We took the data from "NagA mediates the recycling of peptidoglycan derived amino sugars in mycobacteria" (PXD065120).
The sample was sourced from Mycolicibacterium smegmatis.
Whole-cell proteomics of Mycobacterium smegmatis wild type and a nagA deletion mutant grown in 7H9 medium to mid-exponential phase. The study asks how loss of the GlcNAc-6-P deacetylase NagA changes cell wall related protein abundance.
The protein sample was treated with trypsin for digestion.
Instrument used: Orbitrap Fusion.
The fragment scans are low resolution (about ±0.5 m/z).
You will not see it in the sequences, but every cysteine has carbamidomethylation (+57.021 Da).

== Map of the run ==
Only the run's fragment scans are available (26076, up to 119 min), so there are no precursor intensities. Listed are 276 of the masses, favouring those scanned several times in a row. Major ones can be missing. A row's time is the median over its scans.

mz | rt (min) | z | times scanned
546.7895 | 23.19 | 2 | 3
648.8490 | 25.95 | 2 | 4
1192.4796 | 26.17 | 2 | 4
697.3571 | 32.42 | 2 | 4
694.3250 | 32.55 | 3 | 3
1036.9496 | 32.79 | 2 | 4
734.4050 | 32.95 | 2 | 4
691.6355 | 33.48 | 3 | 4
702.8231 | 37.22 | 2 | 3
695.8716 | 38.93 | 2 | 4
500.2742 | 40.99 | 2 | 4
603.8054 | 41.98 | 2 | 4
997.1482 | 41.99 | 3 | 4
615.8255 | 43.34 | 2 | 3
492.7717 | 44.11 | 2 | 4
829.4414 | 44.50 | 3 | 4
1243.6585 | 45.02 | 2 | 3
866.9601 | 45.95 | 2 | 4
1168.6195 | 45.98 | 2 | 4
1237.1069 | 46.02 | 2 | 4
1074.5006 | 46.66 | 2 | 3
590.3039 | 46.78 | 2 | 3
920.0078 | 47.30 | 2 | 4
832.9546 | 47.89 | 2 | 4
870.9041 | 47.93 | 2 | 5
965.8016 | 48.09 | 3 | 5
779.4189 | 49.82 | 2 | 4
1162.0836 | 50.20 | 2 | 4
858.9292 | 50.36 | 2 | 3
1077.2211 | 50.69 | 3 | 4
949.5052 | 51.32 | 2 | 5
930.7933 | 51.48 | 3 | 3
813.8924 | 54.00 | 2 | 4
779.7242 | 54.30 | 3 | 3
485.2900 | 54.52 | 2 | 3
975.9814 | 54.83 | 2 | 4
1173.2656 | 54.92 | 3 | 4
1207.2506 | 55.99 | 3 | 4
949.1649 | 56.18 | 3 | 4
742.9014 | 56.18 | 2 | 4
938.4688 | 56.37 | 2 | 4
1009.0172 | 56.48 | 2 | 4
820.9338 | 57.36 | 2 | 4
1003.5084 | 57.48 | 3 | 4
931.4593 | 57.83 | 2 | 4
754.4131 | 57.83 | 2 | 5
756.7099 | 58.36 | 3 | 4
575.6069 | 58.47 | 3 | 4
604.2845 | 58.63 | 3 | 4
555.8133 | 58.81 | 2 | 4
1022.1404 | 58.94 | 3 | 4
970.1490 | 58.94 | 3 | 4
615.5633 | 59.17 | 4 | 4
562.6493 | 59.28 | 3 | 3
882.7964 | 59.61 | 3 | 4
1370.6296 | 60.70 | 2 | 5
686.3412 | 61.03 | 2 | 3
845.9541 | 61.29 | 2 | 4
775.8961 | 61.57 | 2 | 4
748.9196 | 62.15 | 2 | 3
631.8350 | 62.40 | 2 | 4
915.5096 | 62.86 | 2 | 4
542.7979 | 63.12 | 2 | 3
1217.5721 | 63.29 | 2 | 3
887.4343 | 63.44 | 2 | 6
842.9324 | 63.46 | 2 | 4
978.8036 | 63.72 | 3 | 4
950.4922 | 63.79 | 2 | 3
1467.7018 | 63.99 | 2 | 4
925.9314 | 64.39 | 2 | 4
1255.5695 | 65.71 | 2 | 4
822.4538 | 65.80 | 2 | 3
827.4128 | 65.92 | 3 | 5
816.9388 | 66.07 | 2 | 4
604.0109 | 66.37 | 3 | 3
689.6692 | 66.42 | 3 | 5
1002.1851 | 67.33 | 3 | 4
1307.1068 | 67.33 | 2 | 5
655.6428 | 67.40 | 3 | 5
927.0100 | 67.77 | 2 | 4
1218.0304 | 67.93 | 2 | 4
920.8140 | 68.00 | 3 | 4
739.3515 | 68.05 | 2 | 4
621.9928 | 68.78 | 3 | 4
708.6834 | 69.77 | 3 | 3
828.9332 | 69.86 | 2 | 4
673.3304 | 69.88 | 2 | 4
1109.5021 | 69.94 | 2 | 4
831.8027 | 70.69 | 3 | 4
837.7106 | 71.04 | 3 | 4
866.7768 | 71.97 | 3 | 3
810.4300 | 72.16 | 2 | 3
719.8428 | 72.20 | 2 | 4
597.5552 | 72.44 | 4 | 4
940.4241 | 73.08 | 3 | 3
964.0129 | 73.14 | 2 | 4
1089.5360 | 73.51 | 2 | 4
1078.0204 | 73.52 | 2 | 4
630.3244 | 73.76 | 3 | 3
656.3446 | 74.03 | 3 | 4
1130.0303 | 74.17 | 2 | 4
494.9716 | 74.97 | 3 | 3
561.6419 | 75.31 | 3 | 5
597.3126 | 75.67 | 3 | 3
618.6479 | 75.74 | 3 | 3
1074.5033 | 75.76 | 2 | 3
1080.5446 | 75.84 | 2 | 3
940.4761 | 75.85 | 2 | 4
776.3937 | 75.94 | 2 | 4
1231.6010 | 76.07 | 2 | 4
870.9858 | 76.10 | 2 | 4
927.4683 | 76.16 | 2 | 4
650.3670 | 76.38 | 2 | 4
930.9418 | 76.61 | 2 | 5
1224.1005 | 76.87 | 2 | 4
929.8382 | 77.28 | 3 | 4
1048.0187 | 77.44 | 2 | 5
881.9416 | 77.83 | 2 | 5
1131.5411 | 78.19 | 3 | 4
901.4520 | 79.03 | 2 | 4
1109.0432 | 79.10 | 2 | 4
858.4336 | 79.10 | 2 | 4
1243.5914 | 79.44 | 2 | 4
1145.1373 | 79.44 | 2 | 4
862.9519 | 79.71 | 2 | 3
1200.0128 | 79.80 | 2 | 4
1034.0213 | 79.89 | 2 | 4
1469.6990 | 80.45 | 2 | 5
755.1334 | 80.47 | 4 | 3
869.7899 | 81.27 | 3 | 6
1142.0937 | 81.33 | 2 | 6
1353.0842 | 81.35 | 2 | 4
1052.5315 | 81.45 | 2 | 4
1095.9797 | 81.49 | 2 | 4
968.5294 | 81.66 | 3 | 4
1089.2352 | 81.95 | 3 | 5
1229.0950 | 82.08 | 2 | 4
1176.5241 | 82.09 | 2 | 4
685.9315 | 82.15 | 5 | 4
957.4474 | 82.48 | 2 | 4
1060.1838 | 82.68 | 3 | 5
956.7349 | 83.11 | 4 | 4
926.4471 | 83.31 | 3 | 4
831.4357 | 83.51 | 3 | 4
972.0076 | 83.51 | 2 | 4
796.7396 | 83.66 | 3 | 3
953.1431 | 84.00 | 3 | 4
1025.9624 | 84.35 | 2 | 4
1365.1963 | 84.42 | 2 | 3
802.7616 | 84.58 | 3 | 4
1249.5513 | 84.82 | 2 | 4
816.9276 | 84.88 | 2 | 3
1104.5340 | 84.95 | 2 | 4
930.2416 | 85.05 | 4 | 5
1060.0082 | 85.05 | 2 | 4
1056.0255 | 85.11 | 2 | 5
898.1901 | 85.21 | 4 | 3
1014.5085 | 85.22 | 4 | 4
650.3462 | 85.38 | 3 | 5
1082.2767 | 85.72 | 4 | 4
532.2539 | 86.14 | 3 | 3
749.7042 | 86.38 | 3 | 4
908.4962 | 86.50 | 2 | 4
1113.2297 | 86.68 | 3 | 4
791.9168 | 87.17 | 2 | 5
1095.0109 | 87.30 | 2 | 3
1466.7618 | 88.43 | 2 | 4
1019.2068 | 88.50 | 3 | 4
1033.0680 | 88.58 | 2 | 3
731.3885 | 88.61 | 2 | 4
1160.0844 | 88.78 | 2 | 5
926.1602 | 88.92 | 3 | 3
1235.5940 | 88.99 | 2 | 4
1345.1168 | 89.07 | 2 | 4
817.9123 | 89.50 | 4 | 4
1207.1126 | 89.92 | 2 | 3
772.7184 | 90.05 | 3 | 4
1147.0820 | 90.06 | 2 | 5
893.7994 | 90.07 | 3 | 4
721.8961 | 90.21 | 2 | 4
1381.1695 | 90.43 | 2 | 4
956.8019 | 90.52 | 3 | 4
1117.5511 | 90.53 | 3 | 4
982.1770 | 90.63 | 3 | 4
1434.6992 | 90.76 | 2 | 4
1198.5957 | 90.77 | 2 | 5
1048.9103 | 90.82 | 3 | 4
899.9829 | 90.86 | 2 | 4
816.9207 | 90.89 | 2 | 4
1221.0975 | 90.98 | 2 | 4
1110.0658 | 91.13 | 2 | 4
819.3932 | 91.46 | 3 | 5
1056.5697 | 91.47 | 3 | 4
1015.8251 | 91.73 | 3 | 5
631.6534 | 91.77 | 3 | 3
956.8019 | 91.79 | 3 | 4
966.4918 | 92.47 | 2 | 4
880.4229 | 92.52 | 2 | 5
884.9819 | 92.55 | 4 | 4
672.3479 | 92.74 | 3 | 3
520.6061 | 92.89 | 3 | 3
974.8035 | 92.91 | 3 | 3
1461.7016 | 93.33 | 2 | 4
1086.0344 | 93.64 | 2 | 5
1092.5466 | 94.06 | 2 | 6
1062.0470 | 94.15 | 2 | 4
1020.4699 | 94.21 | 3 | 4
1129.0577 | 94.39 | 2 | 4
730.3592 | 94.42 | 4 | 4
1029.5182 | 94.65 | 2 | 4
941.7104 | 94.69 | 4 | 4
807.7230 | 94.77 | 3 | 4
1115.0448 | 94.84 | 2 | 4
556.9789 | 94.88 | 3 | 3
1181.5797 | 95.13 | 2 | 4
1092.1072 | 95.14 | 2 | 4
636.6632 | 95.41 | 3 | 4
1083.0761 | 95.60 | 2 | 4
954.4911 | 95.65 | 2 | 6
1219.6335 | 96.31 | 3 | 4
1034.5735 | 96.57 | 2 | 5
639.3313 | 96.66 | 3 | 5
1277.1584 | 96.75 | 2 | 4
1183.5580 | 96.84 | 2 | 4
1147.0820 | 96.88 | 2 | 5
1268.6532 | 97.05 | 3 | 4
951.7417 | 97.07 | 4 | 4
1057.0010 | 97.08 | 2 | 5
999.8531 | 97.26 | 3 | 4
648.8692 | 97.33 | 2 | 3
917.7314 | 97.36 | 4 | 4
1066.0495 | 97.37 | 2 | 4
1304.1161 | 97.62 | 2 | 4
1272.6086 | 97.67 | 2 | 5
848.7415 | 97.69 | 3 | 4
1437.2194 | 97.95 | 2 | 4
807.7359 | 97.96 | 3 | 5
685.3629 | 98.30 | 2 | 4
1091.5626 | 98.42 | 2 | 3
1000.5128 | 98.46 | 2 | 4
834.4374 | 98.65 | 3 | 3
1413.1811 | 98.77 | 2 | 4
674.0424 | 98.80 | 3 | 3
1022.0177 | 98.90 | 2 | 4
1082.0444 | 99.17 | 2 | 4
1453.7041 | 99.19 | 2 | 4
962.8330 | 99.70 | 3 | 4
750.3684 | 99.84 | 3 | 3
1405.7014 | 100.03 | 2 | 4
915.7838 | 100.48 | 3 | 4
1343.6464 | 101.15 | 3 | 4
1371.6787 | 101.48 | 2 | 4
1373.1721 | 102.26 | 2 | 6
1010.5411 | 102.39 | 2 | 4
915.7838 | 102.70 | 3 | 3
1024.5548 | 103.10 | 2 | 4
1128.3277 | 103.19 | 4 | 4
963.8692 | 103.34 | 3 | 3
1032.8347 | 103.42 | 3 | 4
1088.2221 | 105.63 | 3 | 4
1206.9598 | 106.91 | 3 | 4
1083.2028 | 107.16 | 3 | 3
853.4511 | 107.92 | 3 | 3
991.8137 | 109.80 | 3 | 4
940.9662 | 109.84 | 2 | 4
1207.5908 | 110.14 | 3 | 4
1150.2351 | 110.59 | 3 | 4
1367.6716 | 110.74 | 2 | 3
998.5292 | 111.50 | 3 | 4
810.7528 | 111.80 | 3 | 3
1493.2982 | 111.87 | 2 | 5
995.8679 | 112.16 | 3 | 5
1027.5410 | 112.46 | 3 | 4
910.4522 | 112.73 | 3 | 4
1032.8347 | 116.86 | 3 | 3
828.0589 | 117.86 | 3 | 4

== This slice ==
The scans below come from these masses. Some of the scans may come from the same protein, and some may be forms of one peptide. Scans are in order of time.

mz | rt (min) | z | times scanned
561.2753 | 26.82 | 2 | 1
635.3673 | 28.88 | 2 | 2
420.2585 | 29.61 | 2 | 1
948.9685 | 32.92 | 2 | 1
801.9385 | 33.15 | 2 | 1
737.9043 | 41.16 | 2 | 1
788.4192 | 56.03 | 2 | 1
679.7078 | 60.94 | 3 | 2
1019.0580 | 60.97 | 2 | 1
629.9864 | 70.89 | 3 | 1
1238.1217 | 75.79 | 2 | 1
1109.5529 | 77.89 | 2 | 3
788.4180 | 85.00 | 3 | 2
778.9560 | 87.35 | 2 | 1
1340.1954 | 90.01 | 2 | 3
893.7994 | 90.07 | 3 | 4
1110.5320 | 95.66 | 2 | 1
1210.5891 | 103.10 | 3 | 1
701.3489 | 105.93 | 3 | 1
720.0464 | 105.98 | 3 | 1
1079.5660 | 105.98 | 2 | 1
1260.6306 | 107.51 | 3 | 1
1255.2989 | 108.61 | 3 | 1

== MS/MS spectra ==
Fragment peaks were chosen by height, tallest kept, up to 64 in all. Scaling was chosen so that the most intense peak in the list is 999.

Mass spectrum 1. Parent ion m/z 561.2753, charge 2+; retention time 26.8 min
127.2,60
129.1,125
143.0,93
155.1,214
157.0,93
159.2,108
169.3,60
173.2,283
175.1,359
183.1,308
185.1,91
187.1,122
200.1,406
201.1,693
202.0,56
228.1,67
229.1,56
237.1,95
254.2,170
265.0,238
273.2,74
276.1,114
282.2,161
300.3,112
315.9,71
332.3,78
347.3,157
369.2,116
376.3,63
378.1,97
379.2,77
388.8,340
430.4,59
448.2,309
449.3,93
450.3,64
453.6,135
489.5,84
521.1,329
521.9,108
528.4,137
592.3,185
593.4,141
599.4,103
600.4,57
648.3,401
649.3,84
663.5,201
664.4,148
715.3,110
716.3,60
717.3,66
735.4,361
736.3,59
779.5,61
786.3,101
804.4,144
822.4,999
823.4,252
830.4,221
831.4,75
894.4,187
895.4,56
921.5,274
Leading candidate: EAVSSSLTGDR
Chance of being right: 0.99
Protein: Delta-aminolevulinic acid dehydratase (hemB, A0QR20)
Ion assignments: [(175.1, "y1 +R"), (347.3, "y3 +GD"), (448.2, "y4 +T"), (648.3, "y6 +SL"), (735.4, "y7 +S"), (822.4, "y8 +S"), (921.5, "y9 +V"), (201.1, "b2 +EA"), (300.3, "b3 +V"), (273.2, "y2-NH3"), (717.3, "y7-H2O"), (183.1, "b2-H2O"), (282.2, "b3-H2O"), (369.2, "b4-H2O"), (173.2, "a2"), (449.3, "y4 isotope"), (649.3, "y6 isotope"), (736.3, "y7 isotope"), (823.4, "y8 isotope")]

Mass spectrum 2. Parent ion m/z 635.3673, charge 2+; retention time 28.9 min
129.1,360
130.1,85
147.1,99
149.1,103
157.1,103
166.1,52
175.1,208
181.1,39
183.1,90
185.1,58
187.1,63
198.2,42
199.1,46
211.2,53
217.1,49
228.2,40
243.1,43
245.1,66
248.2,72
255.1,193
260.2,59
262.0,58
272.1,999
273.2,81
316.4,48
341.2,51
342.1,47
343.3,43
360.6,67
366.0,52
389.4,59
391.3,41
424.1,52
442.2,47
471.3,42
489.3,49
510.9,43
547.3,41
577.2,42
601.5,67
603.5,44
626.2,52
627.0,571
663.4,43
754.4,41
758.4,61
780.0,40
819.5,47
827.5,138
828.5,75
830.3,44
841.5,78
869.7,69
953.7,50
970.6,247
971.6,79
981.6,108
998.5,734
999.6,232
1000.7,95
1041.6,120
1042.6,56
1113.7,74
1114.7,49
Leading candidate: RLVAQTSLEPR
Chance of being right: 0.99
Protein: Delta-aminolevulinic acid dehydratase (hemB, A0QR20)
Ion assignments: [(175.1, "y1 +R"), (272.1, "y2 +P"), (601.5, "y5 +SLE"), (1113.7, "y10"), (869.7, "b8"), (998.5, "b9 +E"), (157.1, "y1-H2O"), (255.1, "y2-NH3"), (981.6, "b9-NH3"), (129.1, "a1"), (341.2, "a3"), (841.5, "a8"), (970.6, "a9"), (999.6, "b9 isotope"), (1114.7, "y10 isotope")]

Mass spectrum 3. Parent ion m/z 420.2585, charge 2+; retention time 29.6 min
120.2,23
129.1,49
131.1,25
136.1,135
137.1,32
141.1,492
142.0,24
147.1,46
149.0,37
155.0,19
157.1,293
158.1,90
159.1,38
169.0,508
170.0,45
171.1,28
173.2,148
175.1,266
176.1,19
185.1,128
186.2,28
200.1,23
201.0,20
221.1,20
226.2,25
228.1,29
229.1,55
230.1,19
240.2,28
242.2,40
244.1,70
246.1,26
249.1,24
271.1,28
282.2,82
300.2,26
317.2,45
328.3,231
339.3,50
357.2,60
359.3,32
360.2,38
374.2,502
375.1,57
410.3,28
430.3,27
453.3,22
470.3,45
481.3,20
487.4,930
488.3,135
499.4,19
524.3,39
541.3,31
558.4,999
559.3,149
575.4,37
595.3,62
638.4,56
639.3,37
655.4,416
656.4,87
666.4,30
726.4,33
Leading candidate: LAPALGAAR
Chance of being right: 0.99
Protein: NADPH quinone oxidoreductase FadB4 (fadB4, I7FI49)
Ion assignments: [(175.1, "y1 +R"), (246.1, "y2 +A"), (317.2, "y3 +A"), (374.2, "y4 +G"), (487.4, "y5 +L"), (558.4, "y6 +A"), (655.4, "y7 +P"), (328.3, "y7^2+"), (726.4, "y8 +A"), (185.1, "b2 +LA"), (282.2, "b3 +P"), (228.1, "y2-H2O"), (229.1, "y2-NH3"), (300.2, "y3-NH3"), (357.2, "y4-NH3"), (470.3, "y5-NH3"), (541.3, "y6-NH3"), (638.4, "y7-NH3"), (157.1, "a2 or y1-H2O"), (375.1, "y4 isotope"), (488.3, "y5 isotope"), (559.3, "y6 isotope"), (656.4, "y7 isotope")]

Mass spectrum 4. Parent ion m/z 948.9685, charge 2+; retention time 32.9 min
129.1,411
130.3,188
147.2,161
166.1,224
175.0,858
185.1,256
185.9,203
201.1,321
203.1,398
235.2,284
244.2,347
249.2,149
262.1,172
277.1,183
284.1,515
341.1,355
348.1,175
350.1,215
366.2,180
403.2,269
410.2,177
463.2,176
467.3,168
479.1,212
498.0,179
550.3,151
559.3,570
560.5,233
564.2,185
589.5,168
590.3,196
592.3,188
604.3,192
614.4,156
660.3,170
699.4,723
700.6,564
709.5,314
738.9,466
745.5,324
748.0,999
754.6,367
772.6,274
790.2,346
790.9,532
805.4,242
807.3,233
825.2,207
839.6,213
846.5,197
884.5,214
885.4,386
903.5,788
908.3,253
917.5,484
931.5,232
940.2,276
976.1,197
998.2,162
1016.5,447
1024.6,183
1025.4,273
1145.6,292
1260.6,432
Leading candidate: TTVTPHDELGTGEPTVSR
Chance of being right: 0.99
Protein: Transferase (MSMEG_0184, A0QNW1)
Ion assignments: [(262.1, "y2 +SR"), (559.3, "y5 +PTV"), (745.5, "y7 +GE"), (846.5, "y8 +T"), (903.5, "y9 +G"), (1016.5, "y10 +L"), (1145.6, "y11 +E"), (1260.6, "y12 +D"), (699.4, "y13^2+ +H"), (748.0, "y14^2+ +P"), (203.1, "b2 +TT"), (403.2, "b4 +VT"), (185.1, "b2-H2O"), (284.1, "b3-H2O"), (175.0, "y1 or a2"), (940.2, "parent-H2O^2+"), (560.5, "y5 isotope")]

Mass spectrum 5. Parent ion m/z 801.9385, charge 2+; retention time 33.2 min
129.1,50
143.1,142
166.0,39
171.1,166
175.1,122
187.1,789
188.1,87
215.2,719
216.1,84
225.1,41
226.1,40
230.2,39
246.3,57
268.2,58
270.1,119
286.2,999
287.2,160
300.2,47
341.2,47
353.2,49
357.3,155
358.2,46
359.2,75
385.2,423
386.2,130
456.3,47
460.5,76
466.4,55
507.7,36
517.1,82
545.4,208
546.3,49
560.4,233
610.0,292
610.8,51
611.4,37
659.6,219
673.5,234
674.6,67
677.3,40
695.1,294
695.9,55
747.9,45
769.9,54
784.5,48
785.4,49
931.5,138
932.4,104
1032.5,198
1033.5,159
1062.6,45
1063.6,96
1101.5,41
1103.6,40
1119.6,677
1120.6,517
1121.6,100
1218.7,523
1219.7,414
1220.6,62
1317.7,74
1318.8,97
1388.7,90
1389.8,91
Leading candidate: TIAVVSTEEKGEIAR
Chance of being right: 0.99
Protein: NADPH quinone oxidoreductase FadB4 (fadB4, I7FI49)
Ion assignments: [(175.1, "y1 +R"), (246.3, "y2 +A"), (359.2, "y3 +I"), (545.4, "y5 +GE"), (673.5, "y6 +K"), (931.5, "y8 +EE"), (1032.5, "y9 +T"), (517.1, "y9^2+"), (1119.6, "y10 +S"), (560.4, "y10^2+"), (1218.7, "y11 +V"), (610.0, "y11^2+"), (1317.7, "y12 +V"), (659.6, "y12^2+"), (1388.7, "y13 +A"), (695.1, "y13^2+"), (215.2, "b2 +TI"), (286.2, "b3 +A"), (385.2, "b4 +V"), (341.2, "y3-H2O"), (784.5, "y7-H2O"), (785.4, "y7-NH3"), (1101.5, "y10-H2O"), (268.2, "b3-H2O"), (187.1, "a2"), (357.3, "a4"), (456.3, "a5"), (386.2, "b4 isotope"), (546.3, "y5 isotope"), (674.6, "y6 isotope"), (932.4, "y8 isotope"), (1033.5, "y9 isotope"), (1120.6, "y10 isotope"), (1219.7, "y11 isotope"), (1389.8, "y13 isotope")]

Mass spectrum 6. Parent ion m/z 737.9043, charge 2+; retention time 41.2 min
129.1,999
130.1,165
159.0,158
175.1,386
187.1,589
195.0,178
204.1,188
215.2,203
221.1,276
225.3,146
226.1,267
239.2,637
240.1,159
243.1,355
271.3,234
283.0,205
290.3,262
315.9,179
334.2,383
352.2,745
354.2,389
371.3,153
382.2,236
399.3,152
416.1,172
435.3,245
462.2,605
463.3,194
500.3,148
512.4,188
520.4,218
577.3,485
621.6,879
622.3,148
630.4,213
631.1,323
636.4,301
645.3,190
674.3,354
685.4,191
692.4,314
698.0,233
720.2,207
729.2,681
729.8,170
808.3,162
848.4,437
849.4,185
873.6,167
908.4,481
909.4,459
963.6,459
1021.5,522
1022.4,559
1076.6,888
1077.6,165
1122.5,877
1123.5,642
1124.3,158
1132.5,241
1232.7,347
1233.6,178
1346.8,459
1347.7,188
Leading candidate: KNGVLDYLRPDGK
Chance of being right: 0.99
Protein: S-adenosylmethionine synthase (metK, A0QWT3)
Ion assignments: [(204.1, "y2 +GK"), (416.1, "y4 +PD"), (685.4, "y6 +LR"), (848.4, "y7 +Y"), (963.6, "y8 +D"), (1076.6, "y9 +L"), (1232.7, "y11 +GV"), (1346.8, "y12 +N"), (243.1, "b2 +KN"), (399.3, "b4 +GV"), (512.4, "b5 +L"), (636.4, "b11^2+"), (129.1, "y1-H2O"), (225.3, "b2-H2O"), (226.1, "b2-NH3"), (283.0, "b3-NH3"), (382.2, "b4-NH3"), (215.2, "a2"), (371.3, "a4"), (729.2, "parent-H2O^2+"), (849.4, "y7 isotope"), (1077.6, "y9 isotope"), (1233.6, "y11 isotope"), (1347.7, "y12 isotope")]

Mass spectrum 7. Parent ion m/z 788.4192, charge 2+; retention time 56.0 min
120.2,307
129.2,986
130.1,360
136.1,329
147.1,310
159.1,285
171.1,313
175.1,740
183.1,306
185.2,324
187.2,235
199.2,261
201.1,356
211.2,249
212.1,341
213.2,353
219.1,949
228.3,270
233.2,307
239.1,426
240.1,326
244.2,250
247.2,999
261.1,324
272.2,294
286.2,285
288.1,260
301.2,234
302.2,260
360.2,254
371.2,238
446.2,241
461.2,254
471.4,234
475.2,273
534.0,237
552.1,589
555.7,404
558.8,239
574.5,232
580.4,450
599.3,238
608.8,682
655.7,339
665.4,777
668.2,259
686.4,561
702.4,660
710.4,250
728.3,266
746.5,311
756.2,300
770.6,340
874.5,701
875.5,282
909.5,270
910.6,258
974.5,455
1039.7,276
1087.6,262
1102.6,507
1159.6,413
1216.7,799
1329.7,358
Leading candidate: FVLGGPMGDAGLTGRK
Chance of being right: 0.99
Protein: S-adenosylmethionine synthase (metK, A0QWT3)
Ion assignments: [(147.1, "y1 +K"), (461.2, "y4 +TGR"), (574.5, "y5 +L"), (874.5, "y9"), (1102.6, "y11 +PM"), (552.1, "y11^2+"), (1159.6, "y12 +G"), (580.4, "y12^2+"), (1216.7, "y13 +G"), (608.8, "y13^2+"), (1329.7, "y14 +L"), (665.4, "y14^2+"), (247.2, "b2 +FV"), (129.2, "y1-H2O"), (286.2, "y2-NH3"), (219.1, "a2"), (1087.6, "a12"), (360.2, "y3 or b3"), (702.4, "y7 or b7"), (875.5, "y9 isotope")]

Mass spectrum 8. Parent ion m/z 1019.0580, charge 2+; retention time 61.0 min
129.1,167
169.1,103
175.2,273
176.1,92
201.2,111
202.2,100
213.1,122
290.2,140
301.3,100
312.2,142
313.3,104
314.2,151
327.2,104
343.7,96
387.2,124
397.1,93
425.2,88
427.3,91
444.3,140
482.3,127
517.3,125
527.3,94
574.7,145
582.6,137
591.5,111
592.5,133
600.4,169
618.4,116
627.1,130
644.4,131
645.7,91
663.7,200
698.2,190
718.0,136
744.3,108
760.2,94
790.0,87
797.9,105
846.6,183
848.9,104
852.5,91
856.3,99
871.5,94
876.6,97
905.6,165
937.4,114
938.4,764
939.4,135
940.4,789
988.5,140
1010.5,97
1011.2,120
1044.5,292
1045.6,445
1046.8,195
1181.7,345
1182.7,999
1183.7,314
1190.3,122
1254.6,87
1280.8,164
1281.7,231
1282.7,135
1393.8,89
Leading candidate: LSGGETVLVHGAAGGIGSSVLR
Chance of being right: 0.90
Protein: NADPH quinone oxidoreductase FadB4 (fadB4, I7FI49)
Ion assignments: [(175.2, "y1 +R"), (387.2, "y3 +VL"), (618.4, "y6 +GSS"), (1181.7, "y13"), (591.5, "y13^2+"), (1280.8, "y14 +V"), (1393.8, "y15 +L"), (201.2, "b2 +LS"), (444.3, "b5 +GGE"), (644.4, "b7 +TV"), (600.4, "y6-H2O"), (527.3, "b6-H2O"), (517.3, "a6")]

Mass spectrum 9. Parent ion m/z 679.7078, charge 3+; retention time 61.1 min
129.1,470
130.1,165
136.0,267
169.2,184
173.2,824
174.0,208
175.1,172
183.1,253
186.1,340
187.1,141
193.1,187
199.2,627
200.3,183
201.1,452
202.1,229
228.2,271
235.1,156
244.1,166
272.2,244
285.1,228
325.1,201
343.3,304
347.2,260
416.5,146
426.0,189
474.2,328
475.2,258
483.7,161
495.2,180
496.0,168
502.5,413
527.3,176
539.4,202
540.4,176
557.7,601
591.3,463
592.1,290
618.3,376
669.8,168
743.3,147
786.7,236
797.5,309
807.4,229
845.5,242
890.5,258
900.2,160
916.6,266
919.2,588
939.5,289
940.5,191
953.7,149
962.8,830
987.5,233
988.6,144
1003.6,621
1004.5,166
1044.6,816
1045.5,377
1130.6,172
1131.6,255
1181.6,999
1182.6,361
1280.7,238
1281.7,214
Same neutral mass as scan 8, at another charge and at about the same time. The peaks in common include that scan's b2, y1, y6, y13, y13^2+ and y14.
Leading candidate: LSGGETVLVHGAAGGIGSSVLR
Chance of being right: 0.99
Protein: NADPH quinone oxidoreductase FadB4 (fadB4, I7FI49)
Ion assignments: [(175.1, "y1 +R"), (474.2, "y4 +SVL"), (618.3, "y6 +GS"), (845.5, "y9 +GGI"), (916.6, "y10 +A"), (987.5, "y11 +A"), (1044.6, "y12 +G"), (1181.6, "y13 +H"), (591.3, "y13^2+"), (1280.7, "y14 +V"), (797.5, "y17^2+ +TVL"), (890.5, "y19^2+ +GE"), (919.2, "y20^2+ +G"), (962.8, "y21^2+ +S"), (201.1, "b2 +LS"), (183.1, "b2-H2O"), (527.3, "b6-H2O"), (173.2, "a2"), (988.6, "y11 isotope"), (1045.5, "y12 isotope"), (1182.6, "y13 isotope"), (1281.7, "y14 isotope")]

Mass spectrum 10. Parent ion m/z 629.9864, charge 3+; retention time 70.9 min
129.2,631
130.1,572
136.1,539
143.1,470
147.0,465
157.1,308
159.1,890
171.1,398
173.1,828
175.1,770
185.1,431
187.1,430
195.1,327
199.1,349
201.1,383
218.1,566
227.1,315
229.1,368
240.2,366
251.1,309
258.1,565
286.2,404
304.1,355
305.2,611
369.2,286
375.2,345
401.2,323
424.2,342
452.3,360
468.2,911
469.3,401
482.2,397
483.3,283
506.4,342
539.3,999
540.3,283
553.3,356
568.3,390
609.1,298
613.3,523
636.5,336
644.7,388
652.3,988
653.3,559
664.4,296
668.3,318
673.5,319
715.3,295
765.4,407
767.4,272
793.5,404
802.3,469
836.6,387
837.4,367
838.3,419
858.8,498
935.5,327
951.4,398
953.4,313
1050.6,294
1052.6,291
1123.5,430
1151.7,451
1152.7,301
Leading candidate: DGLDAAGHTDVAILAYSAK
Chance of being right: 0.99
Protein: Delta-aminolevulinic acid dehydratase (hemB, A0QR20)
Ion assignments: [(147.0, "y1 +K"), (218.1, "y2 +A"), (305.2, "y3 +S"), (468.2, "y4 +Y"), (539.3, "y5 +A"), (652.3, "y6 +L"), (765.4, "y7 +I"), (836.6, "y8 +A"), (935.5, "y9 +V"), (1050.6, "y10 +D"), (1151.7, "y11 +T"), (644.7, "y12^2+ +H"), (673.5, "y13^2+ +G"), (802.3, "y16^2+ +DAA"), (858.8, "y17^2+ +L"), (173.1, "b2 +DG"), (286.2, "b3 +L"), (401.2, "b4 +D"), (369.2, "b8^2+"), (838.3, "b9 +T"), (953.4, "b10 +D"), (1052.6, "b11 +V"), (1123.5, "b12 +A"), (664.4, "y13-H2O^2+"), (258.1, "a3"), (136.1, "Imm-Y"), (540.3, "y5 isotope"), (653.3, "y6 isotope"), (1152.7, "y11 isotope")]

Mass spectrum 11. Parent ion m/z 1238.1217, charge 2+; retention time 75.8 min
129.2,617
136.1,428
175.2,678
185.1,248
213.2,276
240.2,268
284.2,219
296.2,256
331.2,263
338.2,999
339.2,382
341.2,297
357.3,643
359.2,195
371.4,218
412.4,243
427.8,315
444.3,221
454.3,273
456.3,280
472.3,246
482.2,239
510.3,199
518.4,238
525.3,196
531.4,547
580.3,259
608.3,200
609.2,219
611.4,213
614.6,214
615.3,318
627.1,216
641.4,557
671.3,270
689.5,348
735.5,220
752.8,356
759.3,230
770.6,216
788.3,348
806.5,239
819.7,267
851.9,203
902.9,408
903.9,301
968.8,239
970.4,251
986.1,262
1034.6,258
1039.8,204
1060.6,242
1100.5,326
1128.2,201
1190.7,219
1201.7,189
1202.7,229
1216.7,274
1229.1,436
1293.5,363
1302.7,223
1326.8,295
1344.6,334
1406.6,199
Leading candidate: EKVVNTVLADLGHETLDTSDYR
Chance of being right: 0.99
Protein: S-adenosylmethionine synthase (metK, A0QWT3)
Ion assignments: [(175.2, "y1 +R"), (338.2, "y2 +Y"), (641.4, "y5 +TSD"), (970.4, "y8 +TLD"), (1293.5, "y11 +GHE"), (1406.6, "y12 +L"), (902.9, "y16^2+"), (357.3, "b3 +EKV"), (456.3, "b4 +V"), (770.6, "b7 +NTV"), (968.8, "b18^2+"), (240.2, "b2-H2O"), (1229.1, "parent-H2O^2+"), (136.1, "Imm-Y")]

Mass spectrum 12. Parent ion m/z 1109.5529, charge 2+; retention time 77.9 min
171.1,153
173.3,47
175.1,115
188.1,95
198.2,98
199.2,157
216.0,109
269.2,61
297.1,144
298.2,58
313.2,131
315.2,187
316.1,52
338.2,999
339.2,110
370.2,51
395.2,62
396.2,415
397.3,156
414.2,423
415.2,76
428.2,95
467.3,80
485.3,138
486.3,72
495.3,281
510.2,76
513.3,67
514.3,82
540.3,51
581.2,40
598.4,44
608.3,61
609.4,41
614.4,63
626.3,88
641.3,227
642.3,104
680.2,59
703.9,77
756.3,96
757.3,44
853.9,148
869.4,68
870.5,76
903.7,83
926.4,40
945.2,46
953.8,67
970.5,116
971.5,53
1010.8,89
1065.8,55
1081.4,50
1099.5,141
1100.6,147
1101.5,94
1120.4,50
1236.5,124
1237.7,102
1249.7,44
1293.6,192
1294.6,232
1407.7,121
Relative to scan 11, the neutral mass is about 257.14 Da lighter. Recurring here: that scan's y1, y2, y5, y8 and y11. Moved by the same mass: scan 11's b4 to 199.2 (b2 here), b7 to 513.3 (b5 here).
Leading candidate: VVNTVLADLGHETLDTSDYR
Chance of being right: 0.99
Protein: S-adenosylmethionine synthase (metK, A0QWT3)
Ion assignments: [(175.1, "y1 +R"), (338.2, "y2 +Y"), (540.3, "y4 +SD"), (641.3, "y5 +T"), (756.3, "y6 +D"), (869.4, "y7 +L"), (970.5, "y8 +T"), (1099.5, "y9 +E"), (1236.5, "y10 +H"), (1293.6, "y11 +G"), (703.9, "y12^2+ +L"), (853.9, "y15^2+ +LAD"), (1010.8, "y18^2+ +NTV"), (199.2, "b2 +VV"), (313.2, "b3 +N"), (414.2, "b4 +T"), (513.3, "b5 +V"), (626.3, "b6 +L"), (1081.4, "y9-H2O"), (396.2, "b4-H2O"), (495.3, "b5-H2O"), (608.3, "b6-H2O"), (171.1, "a2"), (485.3, "a5"), (598.4, "a6"), (1100.6, "parent-H2O^2+"), (397.3, "b4-H2O isotope"), (415.2, "b4 isotope"), (642.3, "y5 isotope"), (757.3, "y6 isotope"), (971.5, "y8 isotope"), (1237.7, "y10 isotope")]

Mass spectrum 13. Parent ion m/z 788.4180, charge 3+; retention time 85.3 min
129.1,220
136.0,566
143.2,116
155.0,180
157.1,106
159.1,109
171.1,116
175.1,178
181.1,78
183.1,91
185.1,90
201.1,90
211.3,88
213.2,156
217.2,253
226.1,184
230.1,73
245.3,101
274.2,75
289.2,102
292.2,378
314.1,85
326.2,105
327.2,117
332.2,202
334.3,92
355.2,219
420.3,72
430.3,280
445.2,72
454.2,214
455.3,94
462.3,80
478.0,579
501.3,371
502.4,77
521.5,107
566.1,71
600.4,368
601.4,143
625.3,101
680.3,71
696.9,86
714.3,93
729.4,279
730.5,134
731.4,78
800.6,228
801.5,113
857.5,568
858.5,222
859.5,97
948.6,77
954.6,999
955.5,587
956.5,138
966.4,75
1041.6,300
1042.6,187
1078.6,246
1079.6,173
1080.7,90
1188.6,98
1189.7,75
Leading candidate: GLYQYKPDLPFSPGAEVAGVVR
Chance of being right: 0.99
Protein: NADPH quinone oxidoreductase FadB4 (fadB4, I7FI49)
Ion assignments: [(175.1, "y1 +R"), (274.2, "y2 +V"), (430.3, "y4 +GV"), (501.3, "y5 +A"), (600.4, "y6 +V"), (729.4, "y7 +E"), (800.6, "y8 +A"), (857.5, "y9 +G"), (954.6, "y10 +P"), (478.0, "y10^2+"), (1041.6, "y11 +S"), (521.5, "y11^2+"), (1188.6, "y12 +F"), (171.1, "b2 +GL"), (334.3, "b3 +Y"), (462.3, "b4 +Q"), (625.3, "b5 +Y"), (1078.6, "b9"), (157.1, "y1-H2O"), (420.3, "y9-H2O^2+"), (445.2, "b4-NH3"), (948.6, "b8-NH3"), (143.2, "a2"), (136.0, "Imm-Y"), (502.4, "y5 isotope"), (601.4, "y6 isotope"), (730.5, "y7 isotope"), (801.5, "y8 isotope"), (858.5, "y9 isotope"), (955.5, "y10 isotope"), (1042.6, "y11 isotope"), (1079.6, "b9 isotope"), (1189.7, "y12 isotope")]

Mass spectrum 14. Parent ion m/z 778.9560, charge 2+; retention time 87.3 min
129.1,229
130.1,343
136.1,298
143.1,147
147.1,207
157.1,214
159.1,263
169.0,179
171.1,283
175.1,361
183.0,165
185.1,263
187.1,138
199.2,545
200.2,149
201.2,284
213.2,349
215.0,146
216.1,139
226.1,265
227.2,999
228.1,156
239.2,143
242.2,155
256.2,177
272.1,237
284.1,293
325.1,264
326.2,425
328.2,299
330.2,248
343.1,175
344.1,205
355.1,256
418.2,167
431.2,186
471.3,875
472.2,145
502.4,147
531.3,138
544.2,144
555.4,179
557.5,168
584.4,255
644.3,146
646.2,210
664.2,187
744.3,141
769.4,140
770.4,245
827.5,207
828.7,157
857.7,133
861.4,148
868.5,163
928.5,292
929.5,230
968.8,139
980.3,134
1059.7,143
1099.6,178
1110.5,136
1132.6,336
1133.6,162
Leading candidate: LLVVGFTGGEIPQVK
Chance of being right: 0.99
Protein: NADPH quinone oxidoreductase FadB4 (fadB4, I7FI49)
Ion assignments: [(147.1, "y1 +K"), (471.3, "y4 +PQV"), (584.4, "y5 +I"), (827.5, "y8 +GGE"), (928.5, "y9 +T"), (1132.6, "y11 +GF"), (227.2, "b2 +LL"), (326.2, "b3 +V"), (129.1, "y1-H2O"), (130.1, "y1-NH3"), (769.4, "b8-H2O"), (199.2, "a2"), (472.2, "y4 isotope"), (1133.6, "y11 isotope")]

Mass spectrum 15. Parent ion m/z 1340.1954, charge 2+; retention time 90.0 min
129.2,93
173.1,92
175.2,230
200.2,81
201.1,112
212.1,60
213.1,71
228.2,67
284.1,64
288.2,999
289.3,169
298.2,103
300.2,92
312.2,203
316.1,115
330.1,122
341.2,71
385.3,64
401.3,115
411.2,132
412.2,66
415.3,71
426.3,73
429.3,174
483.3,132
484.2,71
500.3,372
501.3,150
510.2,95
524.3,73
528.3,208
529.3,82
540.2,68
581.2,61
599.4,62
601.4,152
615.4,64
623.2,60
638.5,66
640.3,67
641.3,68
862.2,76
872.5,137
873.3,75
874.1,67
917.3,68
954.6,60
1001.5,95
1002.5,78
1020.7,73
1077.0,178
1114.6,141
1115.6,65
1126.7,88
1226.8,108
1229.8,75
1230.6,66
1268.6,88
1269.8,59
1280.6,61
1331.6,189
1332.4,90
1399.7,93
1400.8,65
Leading candidate: LDTVVLSTQHADGIDLEGTLTPDIR
Chance of being right: 0.99
Protein: S-adenosylmethionine synthase (metK, A0QWT3)
Ion assignments: [(175.2, "y1 +R"), (288.2, "y2 +I"), (500.3, "y4 +PD"), (601.4, "y5 +T"), (872.5, "y8 +GTL"), (1001.5, "y9 +E"), (1114.6, "y10 +L"), (1229.8, "y11 +D"), (1399.7, "y13 +GI"), (330.1, "b3 +LDT"), (429.3, "b4 +V"), (528.3, "b5 +V"), (1280.6, "b12"), (385.3, "y3-H2O"), (483.3, "y4-NH3"), (212.1, "b2-NH3"), (312.2, "b3-H2O"), (411.2, "b4-H2O"), (510.2, "b5-H2O"), (623.2, "b6-H2O"), (201.1, "a2"), (401.3, "a4"), (501.3, "y4 isotope"), (529.3, "b5 isotope"), (873.3, "y8 isotope"), (1115.6, "y10 isotope"), (1230.6, "y11 isotope"), (1400.8, "y13 isotope")]

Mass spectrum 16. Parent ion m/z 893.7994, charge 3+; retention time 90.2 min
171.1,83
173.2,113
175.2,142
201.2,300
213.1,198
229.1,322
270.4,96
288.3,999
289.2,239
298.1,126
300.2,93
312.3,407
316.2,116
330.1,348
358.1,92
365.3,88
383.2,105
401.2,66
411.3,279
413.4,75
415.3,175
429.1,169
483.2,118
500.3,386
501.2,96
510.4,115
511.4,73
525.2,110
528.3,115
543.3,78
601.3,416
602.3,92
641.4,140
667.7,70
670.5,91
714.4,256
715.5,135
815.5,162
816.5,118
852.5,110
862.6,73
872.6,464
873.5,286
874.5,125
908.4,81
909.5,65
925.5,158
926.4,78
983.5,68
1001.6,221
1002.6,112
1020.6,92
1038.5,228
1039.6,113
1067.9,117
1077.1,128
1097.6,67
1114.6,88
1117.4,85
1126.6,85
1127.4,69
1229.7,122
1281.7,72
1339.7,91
The same neutral mass as scan 15, at another charge and at about the same time. Shared peaks include scan 15's y1, y2, y4, y5, y8, y9, y10 and y11.
Leading candidate: LDTVVLSTQHADGIDLEGTLTPDIR
Chance of being right: 0.99
Protein: S-adenosylmethionine synthase (metK, A0QWT3)
Ion assignments: [(175.2, "y1 +R"), (288.3, "y2 +I"), (500.3, "y4 +PD"), (601.3, "y5 +T"), (714.4, "y6 +L"), (815.5, "y7 +T"), (872.6, "y8 +G"), (1001.6, "y9 +E"), (1114.6, "y10 +L"), (1229.7, "y11 +D"), (229.1, "b2 +LD"), (330.1, "b3 +T"), (429.1, "b4 +V"), (528.3, "b5 +V"), (641.4, "b6 +L"), (415.3, "b8^2+ +ST"), (483.2, "y4-NH3"), (1097.6, "y10-NH3"), (411.3, "b4-H2O"), (510.4, "b5-H2O"), (201.2, "a2"), (401.2, "a4"), (501.2, "y4 isotope"), (602.3, "y5 isotope"), (715.5, "y6 isotope"), (873.5, "y8 isotope"), (1002.6, "y9 isotope")]

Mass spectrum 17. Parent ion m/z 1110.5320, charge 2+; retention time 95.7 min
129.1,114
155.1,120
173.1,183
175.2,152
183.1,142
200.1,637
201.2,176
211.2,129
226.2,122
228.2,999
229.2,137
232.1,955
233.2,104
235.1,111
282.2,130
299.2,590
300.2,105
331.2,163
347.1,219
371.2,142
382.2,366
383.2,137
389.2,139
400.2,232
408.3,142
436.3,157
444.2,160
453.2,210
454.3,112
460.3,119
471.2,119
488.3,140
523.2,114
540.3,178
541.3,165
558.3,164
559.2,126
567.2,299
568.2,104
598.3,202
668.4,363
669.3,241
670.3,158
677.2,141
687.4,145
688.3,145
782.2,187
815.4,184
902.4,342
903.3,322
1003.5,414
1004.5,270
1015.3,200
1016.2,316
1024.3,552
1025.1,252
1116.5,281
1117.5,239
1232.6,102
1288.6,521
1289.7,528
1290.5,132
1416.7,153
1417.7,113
Leading candidate: NLATASFVQGDITSFTGYDGR
Chance of being right: 0.99
Protein: Methyltransferase type 11 (MSMEI_6074, I7FMH0)
Ion assignments: [(175.2, "y1 +R"), (232.1, "y2 +G"), (347.1, "y3 +D"), (567.2, "y5 +GY"), (668.4, "y6 +T"), (815.4, "y7 +F"), (902.4, "y8 +S"), (1003.5, "y9 +T"), (1116.5, "y10 +I"), (1288.6, "y12 +GD"), (1416.7, "y13 +Q"), (228.2, "b2 +NL"), (299.2, "b3 +A"), (400.2, "b4 +T"), (471.2, "b5 +A"), (558.3, "b6 +S"), (211.2, "b2-NH3"), (282.2, "b3-NH3"), (382.2, "b4-H2O"), (453.2, "b5-H2O"), (540.3, "b6-H2O"), (687.4, "b7-H2O"), (200.1, "a2"), (568.2, "y5 isotope"), (1004.5, "y9 isotope"), (1117.5, "y10 isotope"), (1289.7, "y12 isotope"), (1417.7, "y13 isotope")]

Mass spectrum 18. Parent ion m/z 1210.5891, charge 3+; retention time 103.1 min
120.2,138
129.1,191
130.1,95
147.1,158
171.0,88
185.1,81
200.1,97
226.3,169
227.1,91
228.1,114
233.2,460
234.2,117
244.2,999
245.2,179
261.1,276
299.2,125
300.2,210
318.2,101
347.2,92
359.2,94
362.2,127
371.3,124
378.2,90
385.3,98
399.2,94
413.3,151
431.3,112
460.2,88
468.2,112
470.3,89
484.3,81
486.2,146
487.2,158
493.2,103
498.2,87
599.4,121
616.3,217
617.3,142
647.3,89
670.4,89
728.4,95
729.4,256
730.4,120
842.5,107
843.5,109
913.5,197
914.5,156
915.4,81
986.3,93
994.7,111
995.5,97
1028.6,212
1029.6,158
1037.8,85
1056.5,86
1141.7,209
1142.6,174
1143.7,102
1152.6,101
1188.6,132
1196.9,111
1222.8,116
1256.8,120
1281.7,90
Leading candidate: LFTSESVTEGHPDKICDAISDSVLDALLEQDPK
Chance of being right: 0.90
Protein: S-adenosylmethionine synthase (metK, A0QWT3)
Ion assignments: [(147.1, "y1 +K"), (244.2, "y2 +P"), (359.2, "y3 +D"), (487.2, "y4 +Q"), (616.3, "y5 +E"), (729.4, "y6 +L"), (842.5, "y7 +L"), (913.5, "y8 +A"), (1028.6, "y9 +D"), (1141.7, "y10 +L"), (261.1, "b2 +LF"), (362.2, "b3 +T"), (1188.6, "b11"), (994.7, "b18^2+"), (129.1, "y1-H2O"), (431.3, "b4-H2O"), (647.3, "b6-H2O"), (233.2, "a2"), (120.2, "Imm-F"), (730.4, "y6 isotope"), (1029.6, "y9 isotope"), (1142.6, "y10 isotope")]

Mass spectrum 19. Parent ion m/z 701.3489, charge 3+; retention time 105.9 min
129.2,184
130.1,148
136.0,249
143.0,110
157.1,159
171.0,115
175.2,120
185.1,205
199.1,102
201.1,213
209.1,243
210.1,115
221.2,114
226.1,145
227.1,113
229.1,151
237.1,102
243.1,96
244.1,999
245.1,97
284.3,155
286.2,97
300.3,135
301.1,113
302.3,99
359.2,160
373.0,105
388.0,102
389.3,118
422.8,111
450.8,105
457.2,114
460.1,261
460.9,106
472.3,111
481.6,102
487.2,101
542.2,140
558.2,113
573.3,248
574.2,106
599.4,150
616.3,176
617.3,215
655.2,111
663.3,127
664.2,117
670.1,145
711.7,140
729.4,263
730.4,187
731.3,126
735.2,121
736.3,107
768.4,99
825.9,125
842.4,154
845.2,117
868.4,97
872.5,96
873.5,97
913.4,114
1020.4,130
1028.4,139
Compared with scan 18, the neutral mass is about 1527.72 Da lighter. The peaks in common include that scan's y2, y3, y4, y5, y6, y7, y8 and y9.
Leading candidate: ICDAISDSVLDALLEQDPK
Chance of being right: 0.99
Protein: S-adenosylmethionine synthase (metK, A0QWT3)
Ion assignments: [(244.1, "y2 +PK"), (359.2, "y3 +D"), (487.2, "y4 +Q"), (616.3, "y5 +E"), (729.4, "y6 +L"), (842.4, "y7 +L"), (913.4, "y8 +A"), (457.2, "y8^2+"), (1028.4, "y9 +D"), (460.1, "b4"), (573.3, "b5 +I"), (872.5, "b16^2+"), (226.1, "y2-H2O"), (472.3, "b9-H2O^2+"), (460.9, "b4 isotope"), (574.2, "b5 isotope")]

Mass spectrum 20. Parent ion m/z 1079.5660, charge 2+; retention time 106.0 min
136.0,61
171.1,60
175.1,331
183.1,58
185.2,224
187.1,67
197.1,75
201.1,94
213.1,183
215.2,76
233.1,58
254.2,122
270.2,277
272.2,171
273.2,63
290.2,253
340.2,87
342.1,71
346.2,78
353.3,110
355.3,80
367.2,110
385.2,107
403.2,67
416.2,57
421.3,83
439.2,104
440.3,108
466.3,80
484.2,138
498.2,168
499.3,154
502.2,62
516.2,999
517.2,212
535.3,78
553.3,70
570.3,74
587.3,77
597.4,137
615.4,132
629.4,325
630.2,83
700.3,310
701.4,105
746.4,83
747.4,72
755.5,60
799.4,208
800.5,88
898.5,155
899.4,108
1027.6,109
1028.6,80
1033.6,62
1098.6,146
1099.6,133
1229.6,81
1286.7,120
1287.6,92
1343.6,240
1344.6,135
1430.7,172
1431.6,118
Leading candidate: VLGLTMLSGGMAEVVALPEDR
Chance of being right: 0.99
Protein: NADPH quinone oxidoreductase FadB4 (fadB4, I7FI49)
Ion assignments: [(175.1, "y1 +R"), (290.2, "y2 +D"), (516.2, "y4 +PE"), (629.4, "y5 +L"), (700.3, "y6 +A"), (799.4, "y7 +V"), (898.5, "y8 +V"), (1027.6, "y9 +E"), (1098.6, "y10 +A"), (1229.6, "y11 +M"), (1286.7, "y12 +G"), (1343.6, "y13 +G"), (1430.7, "y14 +S"), (213.1, "b2 +VL"), (270.2, "b3 +G"), (484.2, "b5 +LT"), (615.4, "b6 +M"), (272.2, "y2-H2O"), (498.2, "y4-H2O"), (466.3, "b5-H2O"), (597.4, "b6-H2O"), (185.2, "a2"), (355.3, "a4"), (587.3, "a6"), (517.2, "y4 isotope"), (630.2, "y5 isotope"), (701.4, "y6 isotope"), (800.5, "y7 isotope"), (899.4, "y8 isotope"), (1028.6, "y9 isotope"), (1287.6, "y12 isotope"), (1344.6, "y13 isotope"), (1431.6, "y14 isotope")]

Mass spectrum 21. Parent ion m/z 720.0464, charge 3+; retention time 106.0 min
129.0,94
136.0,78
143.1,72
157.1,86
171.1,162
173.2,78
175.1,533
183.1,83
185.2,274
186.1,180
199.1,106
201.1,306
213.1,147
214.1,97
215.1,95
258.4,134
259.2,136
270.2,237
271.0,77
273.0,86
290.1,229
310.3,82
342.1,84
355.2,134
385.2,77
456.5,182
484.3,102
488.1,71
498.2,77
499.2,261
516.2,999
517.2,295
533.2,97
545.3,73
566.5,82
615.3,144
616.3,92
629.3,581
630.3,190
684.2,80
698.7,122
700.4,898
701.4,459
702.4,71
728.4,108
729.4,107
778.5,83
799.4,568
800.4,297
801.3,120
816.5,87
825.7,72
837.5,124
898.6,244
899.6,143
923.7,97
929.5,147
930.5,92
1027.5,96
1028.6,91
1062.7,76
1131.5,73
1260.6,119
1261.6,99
The same neutral mass as scan 20, in a different charge state and at about the same time. Shared peaks include scan 20's y1, y2, y4, y5, y6, y7, y8 and y9.
Leading candidate: VLGLTMLSGGMAEVVALPEDR
Chance of being right: 0.99
Protein: NADPH quinone oxidoreductase FadB4 (fadB4, I7FI49)
Ion assignments: [(175.1, "y1 +R"), (290.1, "y2 +D"), (516.2, "y4 +PE"), (629.3, "y5 +L"), (700.4, "y6 +A"), (799.4, "y7 +V"), (898.6, "y8 +V"), (1027.5, "y9 +E"), (213.1, "b2 +VL"), (270.2, "b3 +G"), (484.3, "b5 +LT"), (728.4, "b7 +ML"), (929.5, "b10 +SGG"), (1131.5, "b12 +MA"), (566.5, "b12^2+"), (1260.6, "b13 +E"), (157.1, "y1-H2O"), (498.2, "y4-H2O"), (499.2, "y4-NH3"), (185.2, "a2"), (615.3, "b6 or y11^2+"), (517.2, "y4 isotope"), (630.3, "y5 isotope"), (701.4, "y6 isotope"), (800.4, "y7 isotope"), (899.6, "y8 isotope"), (930.5, "b10 isotope"), (1261.6, "b13 isotope")]

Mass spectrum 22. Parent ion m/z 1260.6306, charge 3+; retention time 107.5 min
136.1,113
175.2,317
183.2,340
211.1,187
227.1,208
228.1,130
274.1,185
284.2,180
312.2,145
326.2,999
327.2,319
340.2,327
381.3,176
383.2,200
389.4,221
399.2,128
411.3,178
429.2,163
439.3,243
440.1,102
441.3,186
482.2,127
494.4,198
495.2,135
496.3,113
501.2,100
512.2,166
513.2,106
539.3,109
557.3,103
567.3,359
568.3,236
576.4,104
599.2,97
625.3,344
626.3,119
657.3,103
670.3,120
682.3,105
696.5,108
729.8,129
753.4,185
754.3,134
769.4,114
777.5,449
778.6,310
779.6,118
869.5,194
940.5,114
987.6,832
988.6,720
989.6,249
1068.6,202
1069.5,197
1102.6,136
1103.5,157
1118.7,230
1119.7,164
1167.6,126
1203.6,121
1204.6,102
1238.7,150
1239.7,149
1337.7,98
Leading candidate: ADPLDLQGAGDQGLM[+15.9949]FGYAIGDTPELMPLPIALAHR
Chance of being right: 0.90
Protein: S-adenosylmethionine synthase (metK, A0QWT3)
Ion assignments: [(175.2, "y1 +R"), (312.2, "y2 +H"), (383.2, "y3 +A"), (496.3, "y4 +L"), (567.3, "y5 +A"), (777.5, "y7 +PI"), (389.4, "y7^2+"), (987.6, "y9 +PL"), (494.4, "y9^2+"), (1118.7, "y10 +M"), (1068.6, "y20^2+"), (512.2, "b5"), (625.3, "b6 +L"), (753.4, "b7 +Q"), (1238.7, "b13"), (1102.6, "b22-H2O^2+"), (284.2, "b3 or y5^2+"), (136.1, "Imm-Y"), (626.3, "b6 isotope"), (1119.7, "y10 isotope")]

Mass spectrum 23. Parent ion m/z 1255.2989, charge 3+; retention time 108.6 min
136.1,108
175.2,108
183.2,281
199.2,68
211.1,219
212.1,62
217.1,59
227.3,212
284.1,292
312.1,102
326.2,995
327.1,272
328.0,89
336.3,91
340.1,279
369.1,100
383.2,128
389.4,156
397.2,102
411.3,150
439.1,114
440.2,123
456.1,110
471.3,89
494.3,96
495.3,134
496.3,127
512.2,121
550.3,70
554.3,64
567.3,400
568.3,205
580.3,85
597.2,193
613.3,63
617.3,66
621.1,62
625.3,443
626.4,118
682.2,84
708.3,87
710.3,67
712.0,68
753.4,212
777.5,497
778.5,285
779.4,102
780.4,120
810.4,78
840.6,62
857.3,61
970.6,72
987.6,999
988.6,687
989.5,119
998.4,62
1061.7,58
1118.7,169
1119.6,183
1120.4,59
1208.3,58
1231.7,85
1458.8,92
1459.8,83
Against scan 22, the neutral mass is about 16.00 Da lighter. Shared peaks include scan 22's y2, y3, y4, y5, y7, y7^2+, y9 and y10.
Leading candidate: ADPLDLQGAGDQGLMFGYAIGDTPELMPLPIALAHR
Chance of being right: 0.90
Protein: S-adenosylmethionine synthase (metK, A0QWT3)
Ion assignments: [(175.2, "y1 +R"), (312.1, "y2 +H"), (383.2, "y3 +A"), (496.3, "y4 +L"), (567.3, "y5 +A"), (777.5, "y7 +PI"), (389.4, "y7^2+"), (987.6, "y9 +PL"), (1118.7, "y10 +M"), (1231.7, "y11 +L"), (284.1, "b3 +ADP"), (397.2, "b4 +L"), (199.2, "b4^2+"), (512.2, "b5 +D"), (625.3, "b6 +L"), (753.4, "b7 +Q"), (810.4, "b8 +G"), (550.3, "y5-NH3"), (970.6, "y9-NH3"), (494.3, "y9^2+ or b5-H2O"), (136.1, "Imm-Y"), (626.4, "b6 isotope"), (778.5, "y7 isotope"), (988.6, "y9 isotope")]

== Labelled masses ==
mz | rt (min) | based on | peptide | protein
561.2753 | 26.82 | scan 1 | EAVSSSLTGDR | hemB
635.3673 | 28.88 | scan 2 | RLVAQTSLEPR | hemB
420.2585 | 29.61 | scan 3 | LAPALGAAR | fadB4
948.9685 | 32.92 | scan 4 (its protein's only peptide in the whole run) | TTVTPHDELGTGEPTVSR | Transferase (A0QNW1) (rests on one peptide)
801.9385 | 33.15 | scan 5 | TIAVVSTEEKGEIAR | fadB4
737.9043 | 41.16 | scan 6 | KNGVLDYLRPDGK | metK
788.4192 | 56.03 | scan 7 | FVLGGPMGDAGLTGRK | metK
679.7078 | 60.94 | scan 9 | LSGGETVLVHGAAGGIGSSVLR | fadB4
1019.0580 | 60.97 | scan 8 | LSGGETVLVHGAAGGIGSSVLR | fadB4
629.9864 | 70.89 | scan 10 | DGLDAAGHTDVAILAYSAK | hemB
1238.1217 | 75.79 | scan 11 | EKVVNTVLADLGHETLDTSDYR | metK
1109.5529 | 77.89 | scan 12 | VVNTVLADLGHETLDTSDYR | metK
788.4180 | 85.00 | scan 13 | GLYQYKPDLPFSPGAEVAGVVR | fadB4
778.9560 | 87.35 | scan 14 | LLVVGFTGGEIPQVK | fadB4
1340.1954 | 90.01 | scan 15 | LDTVVLSTQHADGIDLEGTLTPDIR | metK
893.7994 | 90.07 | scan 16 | LDTVVLSTQHADGIDLEGTLTPDIR | metK
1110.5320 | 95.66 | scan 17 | NLATASFVQGDITSFTGYDGR | Methyltransferase type 11 (I7FMH0)
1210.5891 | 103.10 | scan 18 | LFTSESVTEGHPDKICDAISDSVLDALLEQDPK | metK
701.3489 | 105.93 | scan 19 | ICDAISDSVLDALLEQDPK | metK
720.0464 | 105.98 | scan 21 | VLGLTMLSGGMAEVVALPEDR | fadB4
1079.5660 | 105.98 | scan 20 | VLGLTMLSGGMAEVVALPEDR | fadB4
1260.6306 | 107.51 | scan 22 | ADPLDLQGAGDQGLM[+15.9949]FGYAIGDTPELMPLPIALAHR | metK
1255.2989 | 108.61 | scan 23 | ADPLDLQGAGDQGLMFGYAIGDTPELMPLPIALAHR | metK

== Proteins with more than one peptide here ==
- Scans 1, 2 and 10: 3 peptides of Delta-aminolevulinic acid dehydratase (hemB, A0QR20). These scans cover residues 19-29, 181-199 and 210-220 of its 326 residues.
- Scans 3, 5, 8, 9, 13, 14, 20 and 21: 6 peptides of NADPH quinone oxidoreductase FadB4 (fadB4, I7FI49). These scans cover residues 48-69, 83-103, 136-181 and 232-246 of its 323 residues.
- Scans 6, 7, 11, 12, 15, 16, 18, 19, 22 and 23: 8 peptides of S-adenosylmethionine synthase (metK, A0QWT3). These scans cover residues 6-38, 120-155, 165-177, 192-238 and 247-262 of its 399 residues.